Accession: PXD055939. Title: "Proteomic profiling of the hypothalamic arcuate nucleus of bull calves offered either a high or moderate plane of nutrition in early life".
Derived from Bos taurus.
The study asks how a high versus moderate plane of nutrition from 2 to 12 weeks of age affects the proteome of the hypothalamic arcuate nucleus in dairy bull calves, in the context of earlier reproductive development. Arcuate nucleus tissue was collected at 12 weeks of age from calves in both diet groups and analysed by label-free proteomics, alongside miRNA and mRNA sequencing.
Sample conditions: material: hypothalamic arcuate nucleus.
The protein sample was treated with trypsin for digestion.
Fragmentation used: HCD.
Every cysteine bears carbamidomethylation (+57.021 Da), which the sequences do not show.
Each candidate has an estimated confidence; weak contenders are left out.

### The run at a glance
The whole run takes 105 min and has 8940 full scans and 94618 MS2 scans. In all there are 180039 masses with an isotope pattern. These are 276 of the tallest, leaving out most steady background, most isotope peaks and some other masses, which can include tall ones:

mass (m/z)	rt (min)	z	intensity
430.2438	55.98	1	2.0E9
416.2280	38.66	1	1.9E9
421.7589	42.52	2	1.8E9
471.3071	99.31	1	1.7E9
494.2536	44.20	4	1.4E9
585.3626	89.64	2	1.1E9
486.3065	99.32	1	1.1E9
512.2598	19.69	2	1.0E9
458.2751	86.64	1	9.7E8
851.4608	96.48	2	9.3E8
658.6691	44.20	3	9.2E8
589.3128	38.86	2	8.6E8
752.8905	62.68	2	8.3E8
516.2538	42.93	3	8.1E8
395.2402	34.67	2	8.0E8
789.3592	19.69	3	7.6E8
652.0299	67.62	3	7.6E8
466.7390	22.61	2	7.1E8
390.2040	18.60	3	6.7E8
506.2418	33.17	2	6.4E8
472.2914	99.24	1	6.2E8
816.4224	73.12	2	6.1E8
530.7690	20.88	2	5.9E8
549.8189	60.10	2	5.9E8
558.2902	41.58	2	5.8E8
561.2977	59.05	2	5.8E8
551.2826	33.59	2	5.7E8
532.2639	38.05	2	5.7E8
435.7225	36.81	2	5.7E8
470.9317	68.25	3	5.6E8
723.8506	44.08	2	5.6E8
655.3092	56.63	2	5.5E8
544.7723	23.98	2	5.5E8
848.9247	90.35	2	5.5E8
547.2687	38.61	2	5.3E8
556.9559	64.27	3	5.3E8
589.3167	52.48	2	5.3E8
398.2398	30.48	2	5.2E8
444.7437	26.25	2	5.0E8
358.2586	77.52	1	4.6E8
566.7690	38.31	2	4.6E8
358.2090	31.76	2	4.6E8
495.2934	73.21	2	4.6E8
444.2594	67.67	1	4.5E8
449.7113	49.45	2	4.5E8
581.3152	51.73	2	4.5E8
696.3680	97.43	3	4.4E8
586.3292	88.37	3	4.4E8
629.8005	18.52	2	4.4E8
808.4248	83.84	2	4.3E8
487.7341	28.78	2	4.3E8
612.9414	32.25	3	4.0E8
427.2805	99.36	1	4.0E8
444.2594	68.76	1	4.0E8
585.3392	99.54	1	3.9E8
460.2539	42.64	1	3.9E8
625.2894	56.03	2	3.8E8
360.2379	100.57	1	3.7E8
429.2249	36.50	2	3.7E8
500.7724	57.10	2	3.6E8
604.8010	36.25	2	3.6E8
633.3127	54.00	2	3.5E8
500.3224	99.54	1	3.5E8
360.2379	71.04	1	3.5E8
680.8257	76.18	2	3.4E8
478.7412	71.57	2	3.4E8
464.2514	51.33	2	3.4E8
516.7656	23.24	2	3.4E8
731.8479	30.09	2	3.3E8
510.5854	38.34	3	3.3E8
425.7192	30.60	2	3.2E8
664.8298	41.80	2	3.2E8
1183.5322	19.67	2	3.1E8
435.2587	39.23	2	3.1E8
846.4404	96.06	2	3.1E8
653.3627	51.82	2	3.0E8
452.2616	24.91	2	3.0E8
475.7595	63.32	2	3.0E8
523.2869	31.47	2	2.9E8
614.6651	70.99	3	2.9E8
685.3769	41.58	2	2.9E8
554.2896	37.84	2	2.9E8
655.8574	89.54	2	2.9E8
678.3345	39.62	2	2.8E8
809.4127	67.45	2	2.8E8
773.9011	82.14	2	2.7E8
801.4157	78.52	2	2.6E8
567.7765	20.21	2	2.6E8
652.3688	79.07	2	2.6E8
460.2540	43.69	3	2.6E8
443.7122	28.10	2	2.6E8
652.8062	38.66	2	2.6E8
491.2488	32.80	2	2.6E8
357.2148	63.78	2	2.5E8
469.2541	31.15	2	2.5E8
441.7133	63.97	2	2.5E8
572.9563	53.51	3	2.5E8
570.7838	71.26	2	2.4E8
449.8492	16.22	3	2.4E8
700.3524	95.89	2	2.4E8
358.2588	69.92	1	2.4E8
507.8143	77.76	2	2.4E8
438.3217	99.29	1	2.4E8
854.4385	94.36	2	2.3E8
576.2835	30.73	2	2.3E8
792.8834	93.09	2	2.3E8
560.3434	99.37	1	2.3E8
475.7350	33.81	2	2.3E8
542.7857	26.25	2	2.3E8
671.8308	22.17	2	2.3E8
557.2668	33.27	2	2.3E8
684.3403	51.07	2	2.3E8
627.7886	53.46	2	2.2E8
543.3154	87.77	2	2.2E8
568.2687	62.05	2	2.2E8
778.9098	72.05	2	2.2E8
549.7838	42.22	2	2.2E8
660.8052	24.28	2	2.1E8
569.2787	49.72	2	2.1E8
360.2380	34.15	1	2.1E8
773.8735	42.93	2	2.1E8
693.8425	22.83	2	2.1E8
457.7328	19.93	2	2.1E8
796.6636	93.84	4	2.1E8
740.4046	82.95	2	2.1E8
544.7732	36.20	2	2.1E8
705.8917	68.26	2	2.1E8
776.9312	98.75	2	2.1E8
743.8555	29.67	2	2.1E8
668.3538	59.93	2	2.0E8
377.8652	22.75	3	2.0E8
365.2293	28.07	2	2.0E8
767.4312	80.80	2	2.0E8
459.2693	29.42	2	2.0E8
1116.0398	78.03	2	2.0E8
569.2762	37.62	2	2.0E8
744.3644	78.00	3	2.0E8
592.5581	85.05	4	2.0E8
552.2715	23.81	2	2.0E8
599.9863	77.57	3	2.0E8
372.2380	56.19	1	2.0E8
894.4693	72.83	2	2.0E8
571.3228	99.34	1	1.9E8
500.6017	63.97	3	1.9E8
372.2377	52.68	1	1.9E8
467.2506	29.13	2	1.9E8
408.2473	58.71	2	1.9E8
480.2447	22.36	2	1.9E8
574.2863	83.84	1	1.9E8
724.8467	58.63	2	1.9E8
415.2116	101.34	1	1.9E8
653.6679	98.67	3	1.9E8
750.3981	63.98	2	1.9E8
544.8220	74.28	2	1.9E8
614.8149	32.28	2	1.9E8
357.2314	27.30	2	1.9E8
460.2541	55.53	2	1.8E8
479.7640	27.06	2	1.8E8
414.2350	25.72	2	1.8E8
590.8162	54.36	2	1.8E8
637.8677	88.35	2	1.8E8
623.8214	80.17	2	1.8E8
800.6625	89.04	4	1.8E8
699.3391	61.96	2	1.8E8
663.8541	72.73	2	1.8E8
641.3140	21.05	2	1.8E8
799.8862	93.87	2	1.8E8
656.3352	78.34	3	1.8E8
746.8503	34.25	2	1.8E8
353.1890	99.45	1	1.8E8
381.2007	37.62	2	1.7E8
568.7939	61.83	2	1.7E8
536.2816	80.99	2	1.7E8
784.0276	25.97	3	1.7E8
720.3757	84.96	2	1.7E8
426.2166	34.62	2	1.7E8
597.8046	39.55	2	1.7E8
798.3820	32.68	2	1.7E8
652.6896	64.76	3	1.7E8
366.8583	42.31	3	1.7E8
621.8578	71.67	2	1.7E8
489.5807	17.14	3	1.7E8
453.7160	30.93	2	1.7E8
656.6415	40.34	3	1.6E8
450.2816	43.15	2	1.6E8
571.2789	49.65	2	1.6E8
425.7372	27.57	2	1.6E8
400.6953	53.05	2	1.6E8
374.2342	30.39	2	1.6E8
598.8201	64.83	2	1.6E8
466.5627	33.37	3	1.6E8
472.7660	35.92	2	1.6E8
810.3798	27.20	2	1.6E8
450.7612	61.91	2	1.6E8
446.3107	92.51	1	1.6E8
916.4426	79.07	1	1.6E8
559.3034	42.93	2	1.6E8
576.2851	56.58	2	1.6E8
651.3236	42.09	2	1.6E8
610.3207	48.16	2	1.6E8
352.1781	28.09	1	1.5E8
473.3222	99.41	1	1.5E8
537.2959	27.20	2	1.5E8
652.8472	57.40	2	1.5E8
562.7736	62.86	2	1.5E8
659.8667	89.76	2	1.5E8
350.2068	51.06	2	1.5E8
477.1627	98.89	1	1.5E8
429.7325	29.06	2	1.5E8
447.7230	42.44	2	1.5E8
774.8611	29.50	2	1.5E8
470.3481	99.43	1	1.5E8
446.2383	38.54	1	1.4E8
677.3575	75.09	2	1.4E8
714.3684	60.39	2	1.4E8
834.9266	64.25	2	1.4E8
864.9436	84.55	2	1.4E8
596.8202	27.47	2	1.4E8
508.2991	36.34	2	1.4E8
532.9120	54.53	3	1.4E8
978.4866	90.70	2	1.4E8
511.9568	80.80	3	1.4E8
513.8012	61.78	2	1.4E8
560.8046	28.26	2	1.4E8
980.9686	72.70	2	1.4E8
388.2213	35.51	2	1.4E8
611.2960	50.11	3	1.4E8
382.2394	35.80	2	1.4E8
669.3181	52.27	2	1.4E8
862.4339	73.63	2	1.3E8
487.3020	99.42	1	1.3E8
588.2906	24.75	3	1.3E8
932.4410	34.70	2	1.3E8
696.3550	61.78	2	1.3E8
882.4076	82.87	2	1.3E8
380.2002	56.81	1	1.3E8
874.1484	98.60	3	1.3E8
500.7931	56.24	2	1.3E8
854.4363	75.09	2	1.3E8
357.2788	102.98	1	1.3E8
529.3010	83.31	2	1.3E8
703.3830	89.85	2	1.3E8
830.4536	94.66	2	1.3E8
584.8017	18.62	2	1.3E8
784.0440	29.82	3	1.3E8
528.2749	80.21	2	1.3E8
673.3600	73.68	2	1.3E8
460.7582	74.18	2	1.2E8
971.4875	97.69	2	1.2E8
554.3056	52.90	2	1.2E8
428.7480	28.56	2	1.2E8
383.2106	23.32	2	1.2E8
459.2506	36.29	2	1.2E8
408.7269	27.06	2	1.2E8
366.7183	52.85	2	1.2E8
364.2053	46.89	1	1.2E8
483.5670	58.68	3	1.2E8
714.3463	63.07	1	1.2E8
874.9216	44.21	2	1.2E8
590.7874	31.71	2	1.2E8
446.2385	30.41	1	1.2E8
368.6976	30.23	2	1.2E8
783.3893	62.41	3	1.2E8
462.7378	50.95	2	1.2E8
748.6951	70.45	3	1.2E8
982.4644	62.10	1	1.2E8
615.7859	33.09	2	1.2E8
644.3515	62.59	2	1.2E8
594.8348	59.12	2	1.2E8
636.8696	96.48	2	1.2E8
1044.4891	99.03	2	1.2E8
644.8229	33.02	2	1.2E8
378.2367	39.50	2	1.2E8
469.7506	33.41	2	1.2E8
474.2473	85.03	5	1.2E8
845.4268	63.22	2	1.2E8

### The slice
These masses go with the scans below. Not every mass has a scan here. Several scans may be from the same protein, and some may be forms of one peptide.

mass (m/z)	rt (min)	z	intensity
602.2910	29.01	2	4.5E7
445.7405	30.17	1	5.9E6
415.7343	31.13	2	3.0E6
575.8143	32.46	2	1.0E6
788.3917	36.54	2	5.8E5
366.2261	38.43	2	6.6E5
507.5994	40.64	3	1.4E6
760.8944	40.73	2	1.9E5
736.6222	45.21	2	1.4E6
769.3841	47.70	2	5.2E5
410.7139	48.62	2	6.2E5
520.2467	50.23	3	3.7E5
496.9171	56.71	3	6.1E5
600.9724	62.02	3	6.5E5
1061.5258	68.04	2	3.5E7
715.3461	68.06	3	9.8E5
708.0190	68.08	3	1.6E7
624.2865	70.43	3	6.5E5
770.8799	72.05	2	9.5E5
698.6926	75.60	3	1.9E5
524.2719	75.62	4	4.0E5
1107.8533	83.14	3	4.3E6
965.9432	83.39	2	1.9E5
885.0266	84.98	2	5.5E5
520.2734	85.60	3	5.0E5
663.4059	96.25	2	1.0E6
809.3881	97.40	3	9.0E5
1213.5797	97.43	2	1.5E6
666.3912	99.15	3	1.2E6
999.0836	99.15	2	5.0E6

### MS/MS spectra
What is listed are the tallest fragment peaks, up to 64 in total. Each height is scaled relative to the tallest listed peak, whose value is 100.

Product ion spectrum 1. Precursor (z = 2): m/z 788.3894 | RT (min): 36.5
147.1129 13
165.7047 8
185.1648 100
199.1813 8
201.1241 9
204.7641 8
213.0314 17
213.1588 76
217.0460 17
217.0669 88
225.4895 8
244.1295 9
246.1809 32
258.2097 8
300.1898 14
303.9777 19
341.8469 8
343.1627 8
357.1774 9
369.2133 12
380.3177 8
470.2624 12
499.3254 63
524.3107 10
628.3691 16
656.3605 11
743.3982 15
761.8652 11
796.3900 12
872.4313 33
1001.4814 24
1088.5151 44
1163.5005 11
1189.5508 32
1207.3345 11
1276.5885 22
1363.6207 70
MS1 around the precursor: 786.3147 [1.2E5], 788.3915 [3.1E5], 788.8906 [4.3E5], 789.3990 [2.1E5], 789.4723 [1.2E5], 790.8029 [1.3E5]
Peak labels:
147.1129 y1
246.1809 y2
499.3254 y5
628.3691 y6
743.3982 y7
872.4313 y8
1001.4814 y9
1088.5151 y10
1189.5508 y11
1276.5885 y12
1363.6207 y13
213.1588 b2
300.1898 b3
369.2133 b4-18
470.2624 b5-18
185.1648 a2
201.1241 int(LS)
Match: VLSSTSEEDEPGVVK, probability 0.99
Protein: Oxidation resistance protein 1 (NCOA7, F1MP72)

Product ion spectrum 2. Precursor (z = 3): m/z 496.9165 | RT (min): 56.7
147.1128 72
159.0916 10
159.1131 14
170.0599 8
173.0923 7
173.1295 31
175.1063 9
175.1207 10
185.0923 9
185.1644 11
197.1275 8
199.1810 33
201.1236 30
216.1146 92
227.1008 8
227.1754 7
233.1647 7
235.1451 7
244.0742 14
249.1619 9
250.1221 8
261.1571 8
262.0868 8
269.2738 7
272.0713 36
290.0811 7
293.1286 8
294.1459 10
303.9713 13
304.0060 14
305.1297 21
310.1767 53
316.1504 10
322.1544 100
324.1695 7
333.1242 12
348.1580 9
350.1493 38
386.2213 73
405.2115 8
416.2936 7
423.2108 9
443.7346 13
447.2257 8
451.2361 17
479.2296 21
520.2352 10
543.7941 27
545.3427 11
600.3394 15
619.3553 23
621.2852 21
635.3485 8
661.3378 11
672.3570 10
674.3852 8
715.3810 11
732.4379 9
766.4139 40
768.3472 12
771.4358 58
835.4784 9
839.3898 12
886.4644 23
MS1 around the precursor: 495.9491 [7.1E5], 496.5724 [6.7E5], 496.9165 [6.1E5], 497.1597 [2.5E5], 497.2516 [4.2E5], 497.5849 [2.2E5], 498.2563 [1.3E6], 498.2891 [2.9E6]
Peak labels:
147.1128 y1
416.2936 y3
545.3427 y4
674.3852 y5
771.4358 y6
386.2213 y6(2+)
886.4644 y7
443.7346 y7(2+)
543.7941 y9(2+)
600.3394 y10(2+)
290.0811 b2
272.0713 b2-18
262.0868 a2
316.1504 int(SLD)
Match: ECLSLDPEELRK, probability 0.99
Protein: Oxidation resistance protein 1 (NCOA7, F1MP72)

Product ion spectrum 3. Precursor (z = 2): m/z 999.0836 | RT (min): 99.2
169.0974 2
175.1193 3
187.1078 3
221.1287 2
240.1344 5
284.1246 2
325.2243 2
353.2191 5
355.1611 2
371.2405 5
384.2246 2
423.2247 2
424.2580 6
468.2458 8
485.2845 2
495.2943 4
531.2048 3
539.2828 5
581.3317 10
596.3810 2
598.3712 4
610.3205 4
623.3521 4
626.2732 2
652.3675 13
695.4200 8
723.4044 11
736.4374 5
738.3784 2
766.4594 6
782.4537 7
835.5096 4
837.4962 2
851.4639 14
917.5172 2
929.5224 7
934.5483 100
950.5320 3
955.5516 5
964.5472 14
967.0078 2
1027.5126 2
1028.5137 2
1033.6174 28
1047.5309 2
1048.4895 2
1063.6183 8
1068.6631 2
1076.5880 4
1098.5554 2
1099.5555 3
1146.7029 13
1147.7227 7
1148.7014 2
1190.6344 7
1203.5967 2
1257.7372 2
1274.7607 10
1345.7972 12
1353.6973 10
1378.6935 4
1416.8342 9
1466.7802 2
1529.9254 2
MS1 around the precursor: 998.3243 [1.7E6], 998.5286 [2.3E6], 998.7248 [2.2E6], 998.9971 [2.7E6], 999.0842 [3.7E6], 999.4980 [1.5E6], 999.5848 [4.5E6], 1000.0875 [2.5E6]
Peak labels:
175.1193 y1
598.3712 y6
766.4594 y8
837.4962 y9
934.5483 y10
1033.6174 y11
1146.7029 y12
1274.7607 y13
1345.7972 y14
1416.8342 y15
1529.9254 y16
468.2458 b5
581.3317 b6
652.3675 b7
723.4044 b8
851.4639 b9
964.5472 b10
1063.6183 b11
917.5172 y10-17
1257.7372 y13-17
169.0974 int(PA)
240.1344 int(PAA)
284.1246 int(DPA)
353.2191 int(PAAL)
355.1611 int(DPAA)
384.2246 int(LAAQ)
424.2580 int(PAALA)
495.2943 int(PAALAA)
Match: LDPAALAAQLVPAPAPAAALR, probability 0.99
Protein: Proprotein convertase subtilisin/kexin type 1 inhibitor (PCSK1N, F6Q794)
Likely co-fragmented peptide: ATENDIYNFFSPLNPVR (2+, m/z 998.99): y3 371.2405, y4 485.2845, b5 531.2048, y6 695.4200, y7 782.4537, y8 929.5224, y9 1076.5880, y10 1190.6344, y11 1353.6973, y12 1466.7802

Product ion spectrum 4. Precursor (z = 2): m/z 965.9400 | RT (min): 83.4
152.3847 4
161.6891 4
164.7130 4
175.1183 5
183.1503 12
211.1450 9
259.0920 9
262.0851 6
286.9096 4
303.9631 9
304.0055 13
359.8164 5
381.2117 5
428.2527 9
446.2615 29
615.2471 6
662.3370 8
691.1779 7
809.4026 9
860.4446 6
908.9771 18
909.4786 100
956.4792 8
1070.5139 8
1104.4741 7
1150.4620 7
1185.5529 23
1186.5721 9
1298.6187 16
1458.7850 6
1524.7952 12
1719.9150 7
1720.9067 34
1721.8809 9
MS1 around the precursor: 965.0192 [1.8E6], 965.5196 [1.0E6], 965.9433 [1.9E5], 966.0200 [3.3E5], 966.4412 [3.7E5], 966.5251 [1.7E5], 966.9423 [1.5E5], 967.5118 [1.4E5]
Peak labels:
446.2615 y4
662.3370 y6
809.4026 y7
956.4792 y8
1070.5139 y9
1185.5529 y10
1298.6187 y11
259.0920 b2
428.2527 y4-18
615.2471 b5-18
1104.4741 b9-18
Match: EELNM[+15.9949]IDNFFSEPTTK, probability 0.99
Protein: Oxidation resistance protein 1 (NCOA7, F1MP72)

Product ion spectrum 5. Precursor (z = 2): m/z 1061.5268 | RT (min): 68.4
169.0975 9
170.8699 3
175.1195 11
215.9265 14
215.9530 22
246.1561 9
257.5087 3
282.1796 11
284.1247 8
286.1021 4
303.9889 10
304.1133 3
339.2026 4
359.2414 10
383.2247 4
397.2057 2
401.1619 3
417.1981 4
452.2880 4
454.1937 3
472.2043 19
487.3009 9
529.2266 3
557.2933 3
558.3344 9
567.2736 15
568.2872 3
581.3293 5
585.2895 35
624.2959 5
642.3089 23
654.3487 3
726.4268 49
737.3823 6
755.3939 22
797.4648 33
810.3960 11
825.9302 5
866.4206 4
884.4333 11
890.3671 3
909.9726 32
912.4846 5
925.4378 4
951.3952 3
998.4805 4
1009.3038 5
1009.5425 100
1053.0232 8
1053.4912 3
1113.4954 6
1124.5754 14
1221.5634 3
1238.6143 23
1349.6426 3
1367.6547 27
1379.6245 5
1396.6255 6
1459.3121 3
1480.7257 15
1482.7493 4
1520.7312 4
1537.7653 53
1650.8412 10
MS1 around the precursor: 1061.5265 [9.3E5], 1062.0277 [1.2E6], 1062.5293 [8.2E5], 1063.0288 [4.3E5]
Peak labels:
175.1195 y1
246.1561 y2
359.2414 y3
487.3009 y4
558.3344 y5
726.4268 y7
797.4648 y8
912.4846 y9
1009.5425 y10
1124.5754 y11
1238.6143 y12
1367.6547 y13
1480.7257 y14
1537.7653 y15
1650.8412 y16
825.9302 y16(2+)
909.9726 y18(2+)
304.1133 b3
401.1619 b4
472.2043 b5
585.2895 b6
642.3089 b7
755.3939 b8
884.4333 b9
998.4805 b10
1113.4954 b11
1396.6255 b14
1349.6426 y13-18
1520.7312 y15-17
286.1021 b3-18
454.1937 b5-18
567.2736 b6-18
624.2959 b7-18
737.3823 b8-18
866.4206 b9-18
557.2933 a6
1053.0232 precursor-17(2+)
169.0975 int(PA)
282.1796 int(PAL)
284.1247 int(DPA)
339.2026 int(PALG)
397.2057 int(DPAL)
452.2880 int(PALGL)
581.3293 int(PALGLE)
Match: TSDPALGLENDPDAPAAQLAR, probability 0.99
Protein: Proprotein convertase subtilisin/kexin type 1 inhibitor (PCSK1N, F6Q794)

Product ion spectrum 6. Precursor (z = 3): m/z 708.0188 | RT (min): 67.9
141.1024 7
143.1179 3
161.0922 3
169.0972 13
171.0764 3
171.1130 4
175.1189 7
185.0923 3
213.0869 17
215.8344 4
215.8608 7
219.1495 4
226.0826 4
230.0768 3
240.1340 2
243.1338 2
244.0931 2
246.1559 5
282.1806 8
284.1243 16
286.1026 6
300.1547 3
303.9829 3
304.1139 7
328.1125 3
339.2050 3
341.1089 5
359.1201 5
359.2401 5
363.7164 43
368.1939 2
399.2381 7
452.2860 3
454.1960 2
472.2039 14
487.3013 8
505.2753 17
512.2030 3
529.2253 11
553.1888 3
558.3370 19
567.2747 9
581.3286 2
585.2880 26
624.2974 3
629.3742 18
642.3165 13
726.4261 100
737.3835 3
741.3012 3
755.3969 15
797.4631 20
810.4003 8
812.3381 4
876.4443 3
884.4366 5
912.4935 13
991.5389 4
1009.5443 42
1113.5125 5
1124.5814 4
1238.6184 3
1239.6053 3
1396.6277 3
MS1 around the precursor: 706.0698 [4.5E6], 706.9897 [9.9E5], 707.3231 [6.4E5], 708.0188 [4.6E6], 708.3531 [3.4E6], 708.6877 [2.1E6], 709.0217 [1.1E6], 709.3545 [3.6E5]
The same neutral mass as scan 5, in a different charge state and at about the same time. The peaks in common include scan 5's y4, y5, y7, y8, y9, y10, y11 and y12.
Peak labels:
175.1189 y1
246.1559 y2
359.2401 y3
487.3013 y4
558.3370 y5
629.3742 y6
726.4261 y7
363.7164 y7(2+)
797.4631 y8
399.2381 y8(2+)
912.4935 y9
1009.5443 y10
505.2753 y10(2+)
1124.5814 y11
1238.6184 y12
304.1139 b3
472.2039 b5
585.2880 b6
642.3165 b7
755.3969 b8
884.4366 b9
1113.5125 b11
1396.6277 b14
991.5389 y10-18
171.0764 b2-18
286.1026 b3-18
454.1960 b5-18
567.2747 b6-18
624.2974 b7-18
737.3835 b8-18
161.0922 a2
141.1024 int(PA-28)
143.1179 int(LG-28)
169.0972 int(PA)
171.1130 int(LG)
185.0923 int(DP-28)
213.0869 int(DP)
226.0826 int(EN-18)
230.0768 int(ND)
240.1340 int(APA)
243.1338 int(LE)
244.0931 int(EN)
282.1806 int(PAL)
284.1243 int(DPA)
300.1547 int(GLE)
328.1125 int(DPD)
339.2050 int(PALG)
341.1089 int(END-18)
359.1201 int(END)
368.1939 int(PAAQ)
452.2860 int(PALGL)
581.3286 int(PALGLE)
Match: TSDPALGLENDPDAPAAQLAR, probability 0.99
Protein: Proprotein convertase subtilisin/kexin type 1 inhibitor (PCSK1N, F6Q794)

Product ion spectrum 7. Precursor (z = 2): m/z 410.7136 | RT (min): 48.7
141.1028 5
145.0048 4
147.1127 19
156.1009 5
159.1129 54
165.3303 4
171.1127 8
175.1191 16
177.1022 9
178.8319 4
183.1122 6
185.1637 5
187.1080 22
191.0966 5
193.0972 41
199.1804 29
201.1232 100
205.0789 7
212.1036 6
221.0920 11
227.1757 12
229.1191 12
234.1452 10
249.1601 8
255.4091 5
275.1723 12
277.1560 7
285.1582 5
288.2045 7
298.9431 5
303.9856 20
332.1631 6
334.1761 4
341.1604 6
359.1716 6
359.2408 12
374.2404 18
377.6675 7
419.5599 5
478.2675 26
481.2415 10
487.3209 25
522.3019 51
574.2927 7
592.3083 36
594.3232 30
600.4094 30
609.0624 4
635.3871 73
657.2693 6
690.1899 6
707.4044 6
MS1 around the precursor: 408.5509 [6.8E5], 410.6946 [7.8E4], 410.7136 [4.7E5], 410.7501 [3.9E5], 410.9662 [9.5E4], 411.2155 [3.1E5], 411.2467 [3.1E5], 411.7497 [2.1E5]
Peak labels:
147.1127 y1
234.1452 y2
478.2675 y4
592.3083 y5
229.1191 b2
574.2927 y5-18
201.1232 a2
332.1631 int(PFS)
359.1716 int(NPF)
Match: DINPFSK, probability 0.40
Protein: Oxidation resistance protein 1 (NCOA7, F1MP72), if the peptide is right

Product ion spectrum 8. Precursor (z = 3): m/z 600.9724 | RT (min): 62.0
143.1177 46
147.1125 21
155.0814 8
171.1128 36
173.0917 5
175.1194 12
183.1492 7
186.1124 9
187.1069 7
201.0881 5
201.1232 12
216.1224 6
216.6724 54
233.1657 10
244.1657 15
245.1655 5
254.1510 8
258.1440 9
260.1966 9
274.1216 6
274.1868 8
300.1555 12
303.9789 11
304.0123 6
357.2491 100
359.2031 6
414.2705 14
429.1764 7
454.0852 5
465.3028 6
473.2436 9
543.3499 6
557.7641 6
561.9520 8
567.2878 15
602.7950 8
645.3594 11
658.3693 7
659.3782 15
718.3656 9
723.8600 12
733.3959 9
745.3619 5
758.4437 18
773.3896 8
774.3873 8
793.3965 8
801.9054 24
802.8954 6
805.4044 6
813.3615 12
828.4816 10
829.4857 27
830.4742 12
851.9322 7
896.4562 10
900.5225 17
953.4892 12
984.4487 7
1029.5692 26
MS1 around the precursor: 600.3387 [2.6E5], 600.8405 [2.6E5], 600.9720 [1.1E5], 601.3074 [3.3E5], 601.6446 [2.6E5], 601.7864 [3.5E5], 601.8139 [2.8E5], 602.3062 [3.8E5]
Peak labels:
175.1194 y1
359.2031 y3
473.2436 y4
733.3959 y6
896.4562 y7
953.4892 y8
602.7950 y10(2+)
723.8600 y12(2+)
773.3896 y13(2+)
801.9054 y14(2+)
567.2878 y15(3+)
793.3965 y14-17(2+)
171.1128 a2
Match: TPGVIENHGYFLNPSR, probability 0.99
Protein: Ubiquitin conjugation factor E4 A (UBE4A, A5PKG6)
Likely co-fragmented peptide: AVEAAVDVSLPK (2+, m/z 599.84): y1 147.1125, y2 244.1657, b3 300.1555, y3 357.2491, y5 543.3499, y8 828.4816

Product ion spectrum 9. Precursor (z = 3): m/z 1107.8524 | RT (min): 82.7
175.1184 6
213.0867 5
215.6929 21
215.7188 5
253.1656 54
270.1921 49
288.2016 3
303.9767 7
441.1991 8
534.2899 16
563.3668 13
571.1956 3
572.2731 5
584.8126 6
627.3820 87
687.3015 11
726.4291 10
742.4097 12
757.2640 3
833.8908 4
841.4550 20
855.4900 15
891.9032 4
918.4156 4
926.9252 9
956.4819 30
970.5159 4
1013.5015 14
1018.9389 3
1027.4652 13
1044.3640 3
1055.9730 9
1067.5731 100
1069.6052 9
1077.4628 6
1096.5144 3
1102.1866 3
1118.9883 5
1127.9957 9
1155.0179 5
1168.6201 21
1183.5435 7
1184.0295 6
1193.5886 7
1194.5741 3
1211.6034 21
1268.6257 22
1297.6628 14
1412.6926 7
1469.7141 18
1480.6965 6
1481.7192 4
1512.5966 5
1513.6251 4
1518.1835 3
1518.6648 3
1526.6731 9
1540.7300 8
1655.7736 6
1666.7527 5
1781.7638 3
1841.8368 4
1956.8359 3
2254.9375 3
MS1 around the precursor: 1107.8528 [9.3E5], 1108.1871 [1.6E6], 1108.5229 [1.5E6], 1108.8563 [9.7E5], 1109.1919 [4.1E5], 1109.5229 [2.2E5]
Peak labels:
175.1184 y1
288.2016 y2
627.3820 y5
742.4097 y6
855.4900 y7
970.5159 y8
1067.5731 y9
534.2899 y9(2+)
1168.6201 y10
584.8126 y10(2+)
1297.6628 y11
1412.6926 y12
1469.7141 y13
1540.7300 y14
1655.7736 y15
1841.8368 y17
1027.4652 y19(2+)
1055.9730 y20(2+)
1155.0179 y22(2+)
1183.5435 y23(2+)
1526.6731 y29(2+)
270.1921 b2
563.3668 b5
726.4291 b6
841.4550 b7
956.4819 b8
1013.5015 b9
1211.6034 b11
1268.6257 b12
1480.6965 b14
1666.7527 b16
833.8908 b16(2+)
926.9252 b18(2+)
1077.4628 b21(2+)
1127.9957 b22(2+)
1018.9389 y19-17(2+)
1518.1835 y29-17(2+)
253.1656 b2-17
1193.5886 b11-18
1194.5741 b11-17
918.4156 b18-17(2+)
1118.9883 b22-18(2+)
1102.1866 precursor-17(3+)
213.0867 int(PD)
441.1991 int(PDLD)
572.2731 int(PPVYD)
687.3015 int(PPVYDD)
Match: LRPPVYDDGPTGPDGEDAGDETPDLDPELLR, probability 0.99
Protein: Proprotein convertase subtilisin/kexin type 1 inhibitor (PCSK1N, F6Q794)

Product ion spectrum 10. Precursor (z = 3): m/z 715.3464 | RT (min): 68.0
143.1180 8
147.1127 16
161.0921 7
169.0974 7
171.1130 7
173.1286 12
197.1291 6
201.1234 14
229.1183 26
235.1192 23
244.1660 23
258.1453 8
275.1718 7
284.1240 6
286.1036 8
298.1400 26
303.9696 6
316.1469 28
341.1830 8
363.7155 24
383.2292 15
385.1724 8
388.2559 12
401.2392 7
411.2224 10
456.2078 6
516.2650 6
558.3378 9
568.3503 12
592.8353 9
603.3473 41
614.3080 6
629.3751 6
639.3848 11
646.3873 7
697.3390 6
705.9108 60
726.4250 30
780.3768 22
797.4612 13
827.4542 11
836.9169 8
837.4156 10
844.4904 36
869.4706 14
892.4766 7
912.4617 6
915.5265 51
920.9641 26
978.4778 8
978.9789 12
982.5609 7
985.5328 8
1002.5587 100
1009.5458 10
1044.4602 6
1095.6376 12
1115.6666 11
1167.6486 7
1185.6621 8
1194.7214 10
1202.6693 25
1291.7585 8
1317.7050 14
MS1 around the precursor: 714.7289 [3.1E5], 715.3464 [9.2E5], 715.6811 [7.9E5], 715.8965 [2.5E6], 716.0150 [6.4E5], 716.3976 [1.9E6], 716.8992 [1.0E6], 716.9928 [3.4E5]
Peak labels:
558.3378 y5
629.3751 y6
726.4250 y7
363.7155 y7(2+)
797.4612 y8
1009.5458 y10
780.3768 y15(2+)
836.9169 y16(2+)
920.9641 y18(2+)
614.3080 y18(3+)
978.4778 y19(2+)
286.1036 b3-18
161.0921 a2
837.4156 y16(2+) M+1
978.9789 y19(2+) M+1
Match: TSDPALGLENDPDAPAAQLAR + a sodium ion in place of a proton (+21.982 Da) (site open), probability 0.40
Protein: Proprotein convertase subtilisin/kexin type 1 inhibitor (PCSK1N, F6Q794), if the peptide is right

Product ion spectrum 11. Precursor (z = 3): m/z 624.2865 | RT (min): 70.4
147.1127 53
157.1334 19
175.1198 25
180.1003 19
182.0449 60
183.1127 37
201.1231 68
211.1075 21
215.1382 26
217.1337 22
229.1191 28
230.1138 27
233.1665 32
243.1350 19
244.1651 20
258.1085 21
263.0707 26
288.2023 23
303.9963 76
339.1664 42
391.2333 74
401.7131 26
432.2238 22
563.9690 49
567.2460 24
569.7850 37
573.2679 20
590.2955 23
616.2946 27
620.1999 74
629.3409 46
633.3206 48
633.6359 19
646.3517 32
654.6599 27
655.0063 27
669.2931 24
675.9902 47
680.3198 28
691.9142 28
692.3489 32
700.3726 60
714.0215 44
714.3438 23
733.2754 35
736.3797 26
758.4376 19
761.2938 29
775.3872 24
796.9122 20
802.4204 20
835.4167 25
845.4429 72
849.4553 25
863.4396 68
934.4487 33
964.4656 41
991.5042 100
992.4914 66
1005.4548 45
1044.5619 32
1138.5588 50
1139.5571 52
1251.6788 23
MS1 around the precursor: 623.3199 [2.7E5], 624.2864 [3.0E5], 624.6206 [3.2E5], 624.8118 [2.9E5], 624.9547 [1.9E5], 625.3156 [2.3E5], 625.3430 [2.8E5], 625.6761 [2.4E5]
Peak labels:
147.1127 y1
391.2333 y3
629.3409 y5
700.3726 y6
863.4396 y7
432.2238 y7(2+)
991.5042 y9
1138.5588 y10
569.7850 y10(2+)
263.0707 b2
620.1999 b5
733.2754 b6
845.4429 y7-18
1139.5571 y10 M+1
Match: DM[+15.9949]DNQIFGAYATHPFK, probability 0.99
Protein: Oxidation resistance protein 1 (NCOA7, F1MP72)

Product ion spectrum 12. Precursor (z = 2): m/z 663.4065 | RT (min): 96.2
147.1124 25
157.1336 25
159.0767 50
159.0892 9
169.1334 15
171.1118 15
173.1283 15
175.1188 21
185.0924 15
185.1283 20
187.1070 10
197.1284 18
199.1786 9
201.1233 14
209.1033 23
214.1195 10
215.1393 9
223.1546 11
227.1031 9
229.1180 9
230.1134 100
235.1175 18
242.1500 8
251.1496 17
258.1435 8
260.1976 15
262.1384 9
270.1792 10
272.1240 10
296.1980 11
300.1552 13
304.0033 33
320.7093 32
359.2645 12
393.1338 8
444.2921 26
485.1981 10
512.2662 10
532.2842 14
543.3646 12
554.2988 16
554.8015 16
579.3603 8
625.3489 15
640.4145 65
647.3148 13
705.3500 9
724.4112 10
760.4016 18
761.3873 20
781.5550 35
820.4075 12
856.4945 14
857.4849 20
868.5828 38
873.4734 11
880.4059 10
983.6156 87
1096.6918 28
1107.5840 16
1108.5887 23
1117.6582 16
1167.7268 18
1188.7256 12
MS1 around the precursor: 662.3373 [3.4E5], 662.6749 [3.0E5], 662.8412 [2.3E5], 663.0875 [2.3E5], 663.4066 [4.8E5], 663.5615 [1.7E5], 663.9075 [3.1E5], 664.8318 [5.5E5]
Peak labels:
147.1124 y1
260.1976 y2
359.2645 y3
781.5550 y7
868.5828 y8
983.6156 y9
1096.6918 y10
1167.7268 y11
159.0767 b2
230.1134 b3
300.1552 int(ALD)
Match: SAALDSPVLLVIK, probability 0.99
Protein: Oxidation resistance protein 1 (NCOA7, F1MP72)

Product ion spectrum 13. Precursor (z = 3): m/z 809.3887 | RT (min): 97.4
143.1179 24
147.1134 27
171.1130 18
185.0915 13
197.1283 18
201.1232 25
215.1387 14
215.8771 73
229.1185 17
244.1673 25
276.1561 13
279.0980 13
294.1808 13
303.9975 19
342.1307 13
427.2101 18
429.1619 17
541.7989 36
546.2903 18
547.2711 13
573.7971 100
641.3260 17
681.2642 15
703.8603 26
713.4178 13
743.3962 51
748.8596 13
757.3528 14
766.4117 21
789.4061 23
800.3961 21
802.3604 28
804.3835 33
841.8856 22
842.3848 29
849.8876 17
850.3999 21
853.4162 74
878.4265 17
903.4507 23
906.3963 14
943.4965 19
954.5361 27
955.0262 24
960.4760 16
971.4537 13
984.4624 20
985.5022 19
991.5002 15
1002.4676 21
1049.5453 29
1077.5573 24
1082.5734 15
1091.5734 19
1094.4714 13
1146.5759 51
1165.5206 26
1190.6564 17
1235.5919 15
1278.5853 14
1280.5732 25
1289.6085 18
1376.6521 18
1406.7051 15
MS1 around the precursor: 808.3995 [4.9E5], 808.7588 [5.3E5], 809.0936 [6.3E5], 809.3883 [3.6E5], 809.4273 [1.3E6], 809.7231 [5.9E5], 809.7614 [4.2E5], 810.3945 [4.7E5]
Peak labels:
147.1134 y1
641.3260 y5
853.4162 y7
427.2101 y7(2+)
1049.5453 y9
1146.5759 y10
573.7971 y10(2+)
185.0915 b2
429.1619 b4
802.3604 b7
1002.4676 b9
1165.5206 b10
1280.5732 b11
541.7989 y10-64(2+)
804.3835 y14-17(2+)
984.4624 b9-18
294.1808 int(PPV)
342.1307 int(PED)
Match: SPEDPYLSIYDPPVPDFTVM[+15.9949]K, probability 0.99
Protein: Mannose-6-phosphate isomerase (MPI, Q3SZI0)

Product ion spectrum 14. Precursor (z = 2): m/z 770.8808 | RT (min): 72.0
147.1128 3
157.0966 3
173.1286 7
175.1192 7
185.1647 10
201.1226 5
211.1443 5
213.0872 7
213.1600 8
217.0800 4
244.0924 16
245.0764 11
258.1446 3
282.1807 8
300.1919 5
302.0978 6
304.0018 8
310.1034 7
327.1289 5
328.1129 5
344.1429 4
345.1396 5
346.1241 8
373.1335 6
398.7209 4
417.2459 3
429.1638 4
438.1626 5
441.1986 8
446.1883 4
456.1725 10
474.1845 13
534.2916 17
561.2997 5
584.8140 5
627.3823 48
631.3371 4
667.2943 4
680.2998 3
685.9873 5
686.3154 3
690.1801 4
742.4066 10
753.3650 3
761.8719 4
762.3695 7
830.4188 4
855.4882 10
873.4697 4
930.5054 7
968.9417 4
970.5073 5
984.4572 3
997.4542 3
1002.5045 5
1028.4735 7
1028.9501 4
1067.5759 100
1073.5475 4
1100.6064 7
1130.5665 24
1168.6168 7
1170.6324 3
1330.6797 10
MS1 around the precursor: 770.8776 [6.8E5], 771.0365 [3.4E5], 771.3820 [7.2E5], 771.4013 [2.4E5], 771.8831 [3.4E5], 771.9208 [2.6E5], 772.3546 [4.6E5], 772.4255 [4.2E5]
Relative to scan 9, the neutral mass is about 1780.79 Da lighter. Shared peaks include scan 9's y5, y6, y7, y8, y9, y9(2+), y10 and y10(2+).
Peak labels:
175.1192 y1
627.3823 y5
742.4066 y6
855.4882 y7
970.5073 y8
1067.5759 y9
534.2916 y9(2+)
1168.6168 y10
584.8140 y10(2+)
244.0924 b3
373.1335 b4
474.1845 b5
456.1725 b5-18
345.1396 a4
446.1883 a5
761.8719 precursor-18(2+)
762.3695 precursor-17(2+)
213.0872 int(PD)
217.0800 int(DE-28)
245.0764 int(DE)
302.0978 int(GDE)
328.1129 int(DET-18)
344.1429 int(DLD)
346.1241 int(DET)
441.1986 int(PDLD)
667.2943 int(PDLDPE)
Match: AGDETPDLDPELLR, probability 0.99
Protein: Proprotein convertase subtilisin/kexin type 1 inhibitor (PCSK1N, F6Q794)

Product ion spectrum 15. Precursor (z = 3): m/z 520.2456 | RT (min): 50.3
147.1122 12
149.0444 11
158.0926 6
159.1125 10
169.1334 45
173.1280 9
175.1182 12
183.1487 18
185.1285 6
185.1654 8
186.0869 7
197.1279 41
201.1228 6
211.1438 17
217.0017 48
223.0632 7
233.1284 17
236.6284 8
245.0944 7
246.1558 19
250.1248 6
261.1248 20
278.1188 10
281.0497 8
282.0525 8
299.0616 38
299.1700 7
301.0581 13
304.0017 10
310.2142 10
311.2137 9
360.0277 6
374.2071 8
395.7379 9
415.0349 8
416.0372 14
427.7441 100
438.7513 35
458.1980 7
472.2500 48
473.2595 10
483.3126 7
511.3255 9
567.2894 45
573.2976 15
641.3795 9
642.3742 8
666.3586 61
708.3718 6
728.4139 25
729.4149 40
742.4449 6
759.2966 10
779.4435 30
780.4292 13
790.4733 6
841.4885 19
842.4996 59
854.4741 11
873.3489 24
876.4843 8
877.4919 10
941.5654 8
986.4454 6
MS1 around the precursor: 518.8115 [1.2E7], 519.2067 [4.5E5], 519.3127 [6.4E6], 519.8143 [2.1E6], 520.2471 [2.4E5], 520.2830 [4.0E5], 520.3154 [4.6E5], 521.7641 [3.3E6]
Peak labels:
175.1182 y1
246.1558 y2
472.2500 y4
236.6284 y4(2+)
573.2976 y5
458.1980 b4
759.2966 b6
873.3489 b7
158.0926 y1-17
Match: DRGEWDNLTPEAR, probability 0.90
Protein: Ubiquitin conjugation factor E4 A (UBE4A, A5PKG6)
Likely co-fragmented peptide: YPIVGYTAR (2+, m/z 520.28): b2 261.1248, b3 374.2071, y5 567.2894, y6 666.3586, y7 779.4435

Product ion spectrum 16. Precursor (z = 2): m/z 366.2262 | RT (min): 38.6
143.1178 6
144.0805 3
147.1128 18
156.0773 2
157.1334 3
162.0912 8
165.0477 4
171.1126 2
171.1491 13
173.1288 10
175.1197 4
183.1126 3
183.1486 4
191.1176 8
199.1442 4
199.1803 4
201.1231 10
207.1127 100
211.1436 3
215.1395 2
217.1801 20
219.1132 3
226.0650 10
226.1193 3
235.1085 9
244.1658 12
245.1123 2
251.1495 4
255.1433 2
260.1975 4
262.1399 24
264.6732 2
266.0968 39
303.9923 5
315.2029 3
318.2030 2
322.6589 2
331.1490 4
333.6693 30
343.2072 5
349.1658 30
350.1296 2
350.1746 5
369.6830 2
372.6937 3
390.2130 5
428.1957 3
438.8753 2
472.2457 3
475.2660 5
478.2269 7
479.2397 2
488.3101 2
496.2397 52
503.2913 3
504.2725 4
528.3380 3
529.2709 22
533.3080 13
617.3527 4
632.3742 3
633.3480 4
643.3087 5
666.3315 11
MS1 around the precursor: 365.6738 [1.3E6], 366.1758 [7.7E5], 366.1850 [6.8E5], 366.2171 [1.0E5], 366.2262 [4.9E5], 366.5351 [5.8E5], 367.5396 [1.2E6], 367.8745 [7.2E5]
Peak labels:
147.1128 y1
244.1658 y2
315.2029 y3
533.3080 y5
632.3742 y6
199.1442 b2
171.1491 a2
Match: VVFAAPK, probability 0.90
Protein: Membrane-associated guanylate kinase, WW and PDZ domain-containing protein 1 (MAGI1, A0A3Q1LY14)

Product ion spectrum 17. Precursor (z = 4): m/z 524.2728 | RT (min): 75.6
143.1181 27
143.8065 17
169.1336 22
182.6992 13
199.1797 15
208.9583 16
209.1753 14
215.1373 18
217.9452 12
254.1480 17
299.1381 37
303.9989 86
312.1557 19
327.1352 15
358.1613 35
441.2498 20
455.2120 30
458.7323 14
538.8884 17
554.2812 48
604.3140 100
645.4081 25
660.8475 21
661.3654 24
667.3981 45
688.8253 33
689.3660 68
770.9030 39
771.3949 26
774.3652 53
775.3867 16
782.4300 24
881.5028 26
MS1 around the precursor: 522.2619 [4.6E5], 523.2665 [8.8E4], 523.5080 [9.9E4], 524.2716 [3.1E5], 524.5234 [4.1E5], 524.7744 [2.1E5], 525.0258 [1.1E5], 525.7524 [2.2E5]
Peak labels:
667.3981 y5
782.4300 y6
881.5028 y7
441.2498 y7(2+)
604.3140 y9(2+)
660.8475 y10(2+)
689.3660 y11(2+)
770.9030 y12(2+)
358.1613 b3
455.2120 b4
554.2812 b5
774.3652 b7
215.1373 a2
299.1381 int(YY-28)
312.1557 int(DPV)
327.1352 int(YY)
Match: IEDPVYGIYYVDHINRK, probability 0.99
Protein: Membrane-associated guanylate kinase, WW and PDZ domain-containing protein 1 (MAGI1, A0A3Q1LY14)

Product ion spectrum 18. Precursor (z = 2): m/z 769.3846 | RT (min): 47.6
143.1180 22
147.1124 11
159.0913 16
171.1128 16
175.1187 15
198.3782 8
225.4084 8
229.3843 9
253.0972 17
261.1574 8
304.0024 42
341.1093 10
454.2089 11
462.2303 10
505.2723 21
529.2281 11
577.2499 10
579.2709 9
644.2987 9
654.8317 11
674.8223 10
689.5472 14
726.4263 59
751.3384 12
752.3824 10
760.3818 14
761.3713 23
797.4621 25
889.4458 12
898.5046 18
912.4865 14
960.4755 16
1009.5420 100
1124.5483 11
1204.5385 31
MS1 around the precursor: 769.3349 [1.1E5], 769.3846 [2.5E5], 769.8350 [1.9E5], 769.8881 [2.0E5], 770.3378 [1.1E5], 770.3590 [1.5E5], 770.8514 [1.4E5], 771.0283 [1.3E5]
Compared with scan 6, this peptide measures about 584.28 Da lighter. Recurring here: scan 6's y1, y7, y8, y9, y10 and y10(2+). Moved by the same mass: scan 6's b8 to 171.1128 (b2 here), b11 to 529.2281 (b5 here).
Peak labels:
175.1187 y1
726.4263 y7
797.4621 y8
912.4865 y9
1009.5420 y10
505.2723 y10(2+)
171.1128 b2
529.2281 b5
143.1180 a2
760.3818 precursor-18(2+)
Match: GLENDPDAPAAQLAR, probability 0.99
Protein: Proprotein convertase subtilisin/kexin type 1 inhibitor (PCSK1N, F6Q794)

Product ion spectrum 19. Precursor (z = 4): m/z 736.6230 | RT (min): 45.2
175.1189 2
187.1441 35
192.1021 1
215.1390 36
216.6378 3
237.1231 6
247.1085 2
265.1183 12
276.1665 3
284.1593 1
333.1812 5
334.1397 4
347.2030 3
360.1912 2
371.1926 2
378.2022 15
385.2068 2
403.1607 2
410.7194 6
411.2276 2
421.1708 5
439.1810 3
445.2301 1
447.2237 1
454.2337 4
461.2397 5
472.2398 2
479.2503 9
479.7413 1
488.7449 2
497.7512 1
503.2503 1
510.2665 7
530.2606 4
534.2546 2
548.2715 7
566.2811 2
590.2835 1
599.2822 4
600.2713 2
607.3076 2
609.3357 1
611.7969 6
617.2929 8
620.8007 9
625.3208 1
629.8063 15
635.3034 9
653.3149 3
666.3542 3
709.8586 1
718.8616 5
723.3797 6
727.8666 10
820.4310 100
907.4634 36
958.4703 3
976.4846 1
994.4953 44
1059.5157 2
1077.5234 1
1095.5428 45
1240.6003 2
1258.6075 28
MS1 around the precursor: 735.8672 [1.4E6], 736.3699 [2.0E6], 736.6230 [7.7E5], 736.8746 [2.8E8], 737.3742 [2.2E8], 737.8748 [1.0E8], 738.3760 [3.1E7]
Peak labels: none
Match: not identified

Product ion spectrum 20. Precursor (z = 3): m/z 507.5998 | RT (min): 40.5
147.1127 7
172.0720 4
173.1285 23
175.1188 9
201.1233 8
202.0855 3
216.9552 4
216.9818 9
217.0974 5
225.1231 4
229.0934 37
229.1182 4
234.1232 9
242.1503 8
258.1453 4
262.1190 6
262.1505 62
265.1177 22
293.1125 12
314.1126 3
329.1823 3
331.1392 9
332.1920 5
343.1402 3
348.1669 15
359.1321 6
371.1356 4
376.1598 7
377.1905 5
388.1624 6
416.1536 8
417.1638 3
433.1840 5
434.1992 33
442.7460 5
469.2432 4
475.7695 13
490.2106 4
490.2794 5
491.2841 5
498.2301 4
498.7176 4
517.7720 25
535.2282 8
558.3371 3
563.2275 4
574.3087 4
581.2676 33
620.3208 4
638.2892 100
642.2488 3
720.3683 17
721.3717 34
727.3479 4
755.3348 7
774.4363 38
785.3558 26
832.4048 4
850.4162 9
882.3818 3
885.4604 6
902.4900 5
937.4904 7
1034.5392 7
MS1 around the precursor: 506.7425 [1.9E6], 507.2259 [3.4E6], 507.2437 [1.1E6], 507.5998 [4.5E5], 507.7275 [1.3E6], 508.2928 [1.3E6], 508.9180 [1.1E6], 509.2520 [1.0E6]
Peak labels:
175.1188 y1
727.3479 y7
937.4904 y9
469.2432 y9(2+)
1034.5392 y10
517.7720 y10(2+)
201.1233 b2
258.1453 b3
329.1823 b4
173.1285 a2
242.1503 int(LGA)
Match: SLGAASPPLAEASGHR, probability 0.90
Protein: Proprotein convertase subtilisin/kexin type 1 inhibitor (PCSK1N, F6Q794)
Likely co-fragmented peptide: GGNFGFGDSR (2+, m/z 507.23): b3 229.0934, y2 262.1505, b4 376.1598, b5 433.1840, y4 434.1992, y5 581.2676, y6 638.2892, y7 785.3558

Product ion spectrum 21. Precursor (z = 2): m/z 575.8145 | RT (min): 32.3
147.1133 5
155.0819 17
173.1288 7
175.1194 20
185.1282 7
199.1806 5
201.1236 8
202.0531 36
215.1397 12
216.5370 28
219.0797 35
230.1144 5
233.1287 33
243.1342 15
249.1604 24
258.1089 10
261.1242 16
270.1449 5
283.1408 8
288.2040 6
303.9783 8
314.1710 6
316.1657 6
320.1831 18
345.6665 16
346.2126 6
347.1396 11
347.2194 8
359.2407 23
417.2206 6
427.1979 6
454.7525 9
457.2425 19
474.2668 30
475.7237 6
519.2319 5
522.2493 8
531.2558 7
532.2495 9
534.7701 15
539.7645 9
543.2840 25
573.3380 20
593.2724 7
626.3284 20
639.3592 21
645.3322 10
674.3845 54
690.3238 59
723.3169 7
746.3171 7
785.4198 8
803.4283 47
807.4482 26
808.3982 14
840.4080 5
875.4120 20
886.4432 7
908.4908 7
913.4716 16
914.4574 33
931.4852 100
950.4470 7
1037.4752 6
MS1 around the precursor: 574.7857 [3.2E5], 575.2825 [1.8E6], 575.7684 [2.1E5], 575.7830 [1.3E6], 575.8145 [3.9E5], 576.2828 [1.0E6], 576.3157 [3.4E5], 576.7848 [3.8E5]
Peak labels:
175.1194 y1
639.3592 y6
320.1831 y6(2+)
807.4482 y8
908.4908 y9
454.7525 y9(2+)
243.1342 b2
215.1397 a2
Match: LETPAPQAPAR, probability 0.90
Protein: Proprotein convertase subtilisin/kexin type 1 inhibitor (PCSK1N, F6Q794)
Likely co-fragmented peptide: AM[+15.9949]QETVDALR (2+, m/z 575.28): b2 219.0797, y2 288.2040, b3 347.1396, y3 359.2407, y4 474.2668, y5 573.3380, y6 674.3845, y7 803.4283, y8 931.4852

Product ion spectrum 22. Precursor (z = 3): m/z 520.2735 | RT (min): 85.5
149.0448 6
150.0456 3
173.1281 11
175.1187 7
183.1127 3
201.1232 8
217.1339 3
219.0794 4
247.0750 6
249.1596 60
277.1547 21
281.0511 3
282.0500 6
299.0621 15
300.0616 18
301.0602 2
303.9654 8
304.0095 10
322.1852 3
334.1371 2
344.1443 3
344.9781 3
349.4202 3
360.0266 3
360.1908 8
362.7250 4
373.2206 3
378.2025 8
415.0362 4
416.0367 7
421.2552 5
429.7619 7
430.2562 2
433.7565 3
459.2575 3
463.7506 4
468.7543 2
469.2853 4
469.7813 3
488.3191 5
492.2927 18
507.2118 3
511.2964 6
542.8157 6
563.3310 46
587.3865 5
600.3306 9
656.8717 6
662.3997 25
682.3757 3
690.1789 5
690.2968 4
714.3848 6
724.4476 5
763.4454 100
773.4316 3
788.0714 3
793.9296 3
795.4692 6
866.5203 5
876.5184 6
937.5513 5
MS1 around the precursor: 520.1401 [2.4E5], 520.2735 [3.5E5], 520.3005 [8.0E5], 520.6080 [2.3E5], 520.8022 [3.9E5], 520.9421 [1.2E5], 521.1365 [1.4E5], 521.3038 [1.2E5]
Peak labels:
175.1187 y1
488.3191 y4
587.3865 y5
724.4476 y6
362.7250 y6(2+)
866.5203 y8
937.5513 y9
469.2853 y9(2+)
542.8157 y10(2+)
600.3306 y11(2+)
656.8717 y12(2+)
714.3848 y13(2+)
247.0750 b2
219.0794 a2
Match: MDLDFAAAHVTVLR, probability 0.90
Protein: Leucine rich repeat containing 47 (LRRC47, A0AAA9TA93)
Likely co-fragmented peptide: YLTVAAVFR (2+, m/z 520.30): b2 277.1547, y2 322.1852, b3 378.2025, y3 421.2552, y4 492.2927, y5 563.3310, y6 662.3997, y7 763.4454

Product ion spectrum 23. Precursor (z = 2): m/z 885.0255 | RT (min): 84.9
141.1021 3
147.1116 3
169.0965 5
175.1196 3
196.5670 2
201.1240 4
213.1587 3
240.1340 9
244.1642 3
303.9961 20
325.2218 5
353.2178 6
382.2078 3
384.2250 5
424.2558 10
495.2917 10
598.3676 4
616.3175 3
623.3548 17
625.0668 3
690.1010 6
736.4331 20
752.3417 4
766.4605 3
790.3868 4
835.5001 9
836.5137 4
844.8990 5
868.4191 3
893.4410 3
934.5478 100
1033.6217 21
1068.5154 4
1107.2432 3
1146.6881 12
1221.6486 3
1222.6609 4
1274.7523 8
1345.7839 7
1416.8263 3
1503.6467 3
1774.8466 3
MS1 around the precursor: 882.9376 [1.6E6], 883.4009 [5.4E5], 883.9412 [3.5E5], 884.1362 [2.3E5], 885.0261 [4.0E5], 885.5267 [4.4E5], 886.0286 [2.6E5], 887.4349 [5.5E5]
Relative to scan 3, this peptide measures about 228.12 Da lighter. The peaks in common include scan 3's y6, y8, y10, y11, y12, y13, y14 and y15. Shifted by that mass: scan 3's b5 to 240.1340 (b3 here), b6 to 353.2178 (b4 here), b7 to 424.2558 (b5 here), b8 to 495.2917 (b6 here), b9 to 623.3548 (b7 here).
Peak labels:
175.1196 y1
598.3676 y6
766.4605 y8
934.5478 y10
1033.6217 y11
1146.6881 y12
1274.7523 y13
1345.7839 y14
1416.8263 y15
169.0965 b2
240.1340 b3
353.2178 b4
424.2558 b5
495.2917 b6
623.3548 b7
736.4331 b8
835.5001 b9
141.1021 a2
325.2218 a4
213.1587 int(LV)
384.2250 int(LAAQ)
Match: PAALAAQLVPAPAPAAALR, probability 0.99
Protein: Proprotein convertase subtilisin/kexin type 1 inhibitor (PCSK1N, F6Q794)

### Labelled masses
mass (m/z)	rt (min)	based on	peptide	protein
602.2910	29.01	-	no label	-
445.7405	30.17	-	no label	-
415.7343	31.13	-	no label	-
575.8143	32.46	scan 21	LETPAPQAPAR	PCSK1N
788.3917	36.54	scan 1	VLSSTSEEDEPGVVK	NCOA7
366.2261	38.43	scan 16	VVFAAPK	MAGI1
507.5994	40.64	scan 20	SLGAASPPLAEASGHR	PCSK1N
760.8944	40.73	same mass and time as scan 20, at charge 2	SLGAASPPLAEASGHR	PCSK1N
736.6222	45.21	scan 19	no label	-
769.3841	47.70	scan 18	GLENDPDAPAAQLAR	PCSK1N
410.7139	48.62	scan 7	DINPFSK (only a guess)	NCOA7, if the peptide is right
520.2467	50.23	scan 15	DRGEWDNLTPEAR	UBE4A
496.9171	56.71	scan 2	ECLSLDPEELRK	NCOA7
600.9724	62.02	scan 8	TPGVIENHGYFLNPSR	UBE4A
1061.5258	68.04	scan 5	TSDPALGLENDPDAPAAQLAR	PCSK1N
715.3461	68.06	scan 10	TSDPALGLENDPDAPAAQLAR, carrying a sodium ion in place of a proton (+21.982 Da) at an undetermined site (only a guess)	PCSK1N, if the peptide is right
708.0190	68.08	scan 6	TSDPALGLENDPDAPAAQLAR	PCSK1N
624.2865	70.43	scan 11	DM[+15.9949]DNQIFGAYATHPFK	NCOA7
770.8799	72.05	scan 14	AGDETPDLDPELLR	PCSK1N
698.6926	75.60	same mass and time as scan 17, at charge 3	IEDPVYGIYYVDHINRK	MAGI1
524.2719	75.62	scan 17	IEDPVYGIYYVDHINRK	MAGI1
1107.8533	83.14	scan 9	LRPPVYDDGPTGPDGEDAGDETPDLDPELLR	PCSK1N
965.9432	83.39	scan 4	EELNM[+15.9949]IDNFFSEPTTK	NCOA7
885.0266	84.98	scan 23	PAALAAQLVPAPAPAAALR	PCSK1N
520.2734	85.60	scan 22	MDLDFAAAHVTVLR	LRRC47
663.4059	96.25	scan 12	SAALDSPVLLVIK	NCOA7
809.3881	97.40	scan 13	SPEDPYLSIYDPPVPDFTVM[+15.9949]K	MPI
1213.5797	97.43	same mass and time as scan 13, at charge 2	SPEDPYLSIYDPPVPDFTVM[+15.9949]K	MPI
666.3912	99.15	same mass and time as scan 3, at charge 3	LDPAALAAQLVPAPAPAAALR	PCSK1N
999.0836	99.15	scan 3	LDPAALAAQLVPAPAPAAALR	PCSK1N

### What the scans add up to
- Scans 1, 2, 4, 11 and 12: 5 peptides of Oxidation resistance protein 1 (NCOA7, F1MP72). These scans cover residues 206-220, 437-448, 727-742 and 821-849 of its 939 residues. Scan 7 may belong here too.
- Scans 3, 5, 6, 9, 14, 18, 20, 21 and 23: 8 peptides of Proprotein convertase subtilisin/kexin type 1 inhibitor (PCSK1N, F6Q794). These scans cover residues 86-101, 162-182, 189-240 and 289-299 of its 303 residues. Scan 10 may belong here too.
- Scans 8 and 15: 2 peptides of Ubiquitin conjugation factor E4 A (UBE4A, A5PKG6). These scans cover residues 342-357 and 817-829 of its 1067 residues.
- Scans 16 and 17: 2 peptides of Membrane-associated guanylate kinase, WW and PDZ domain-containing protein 1 (MAGI1, A0A3Q1LY14). These scans cover residues 368-384 and 917-923 of its 1482 residues.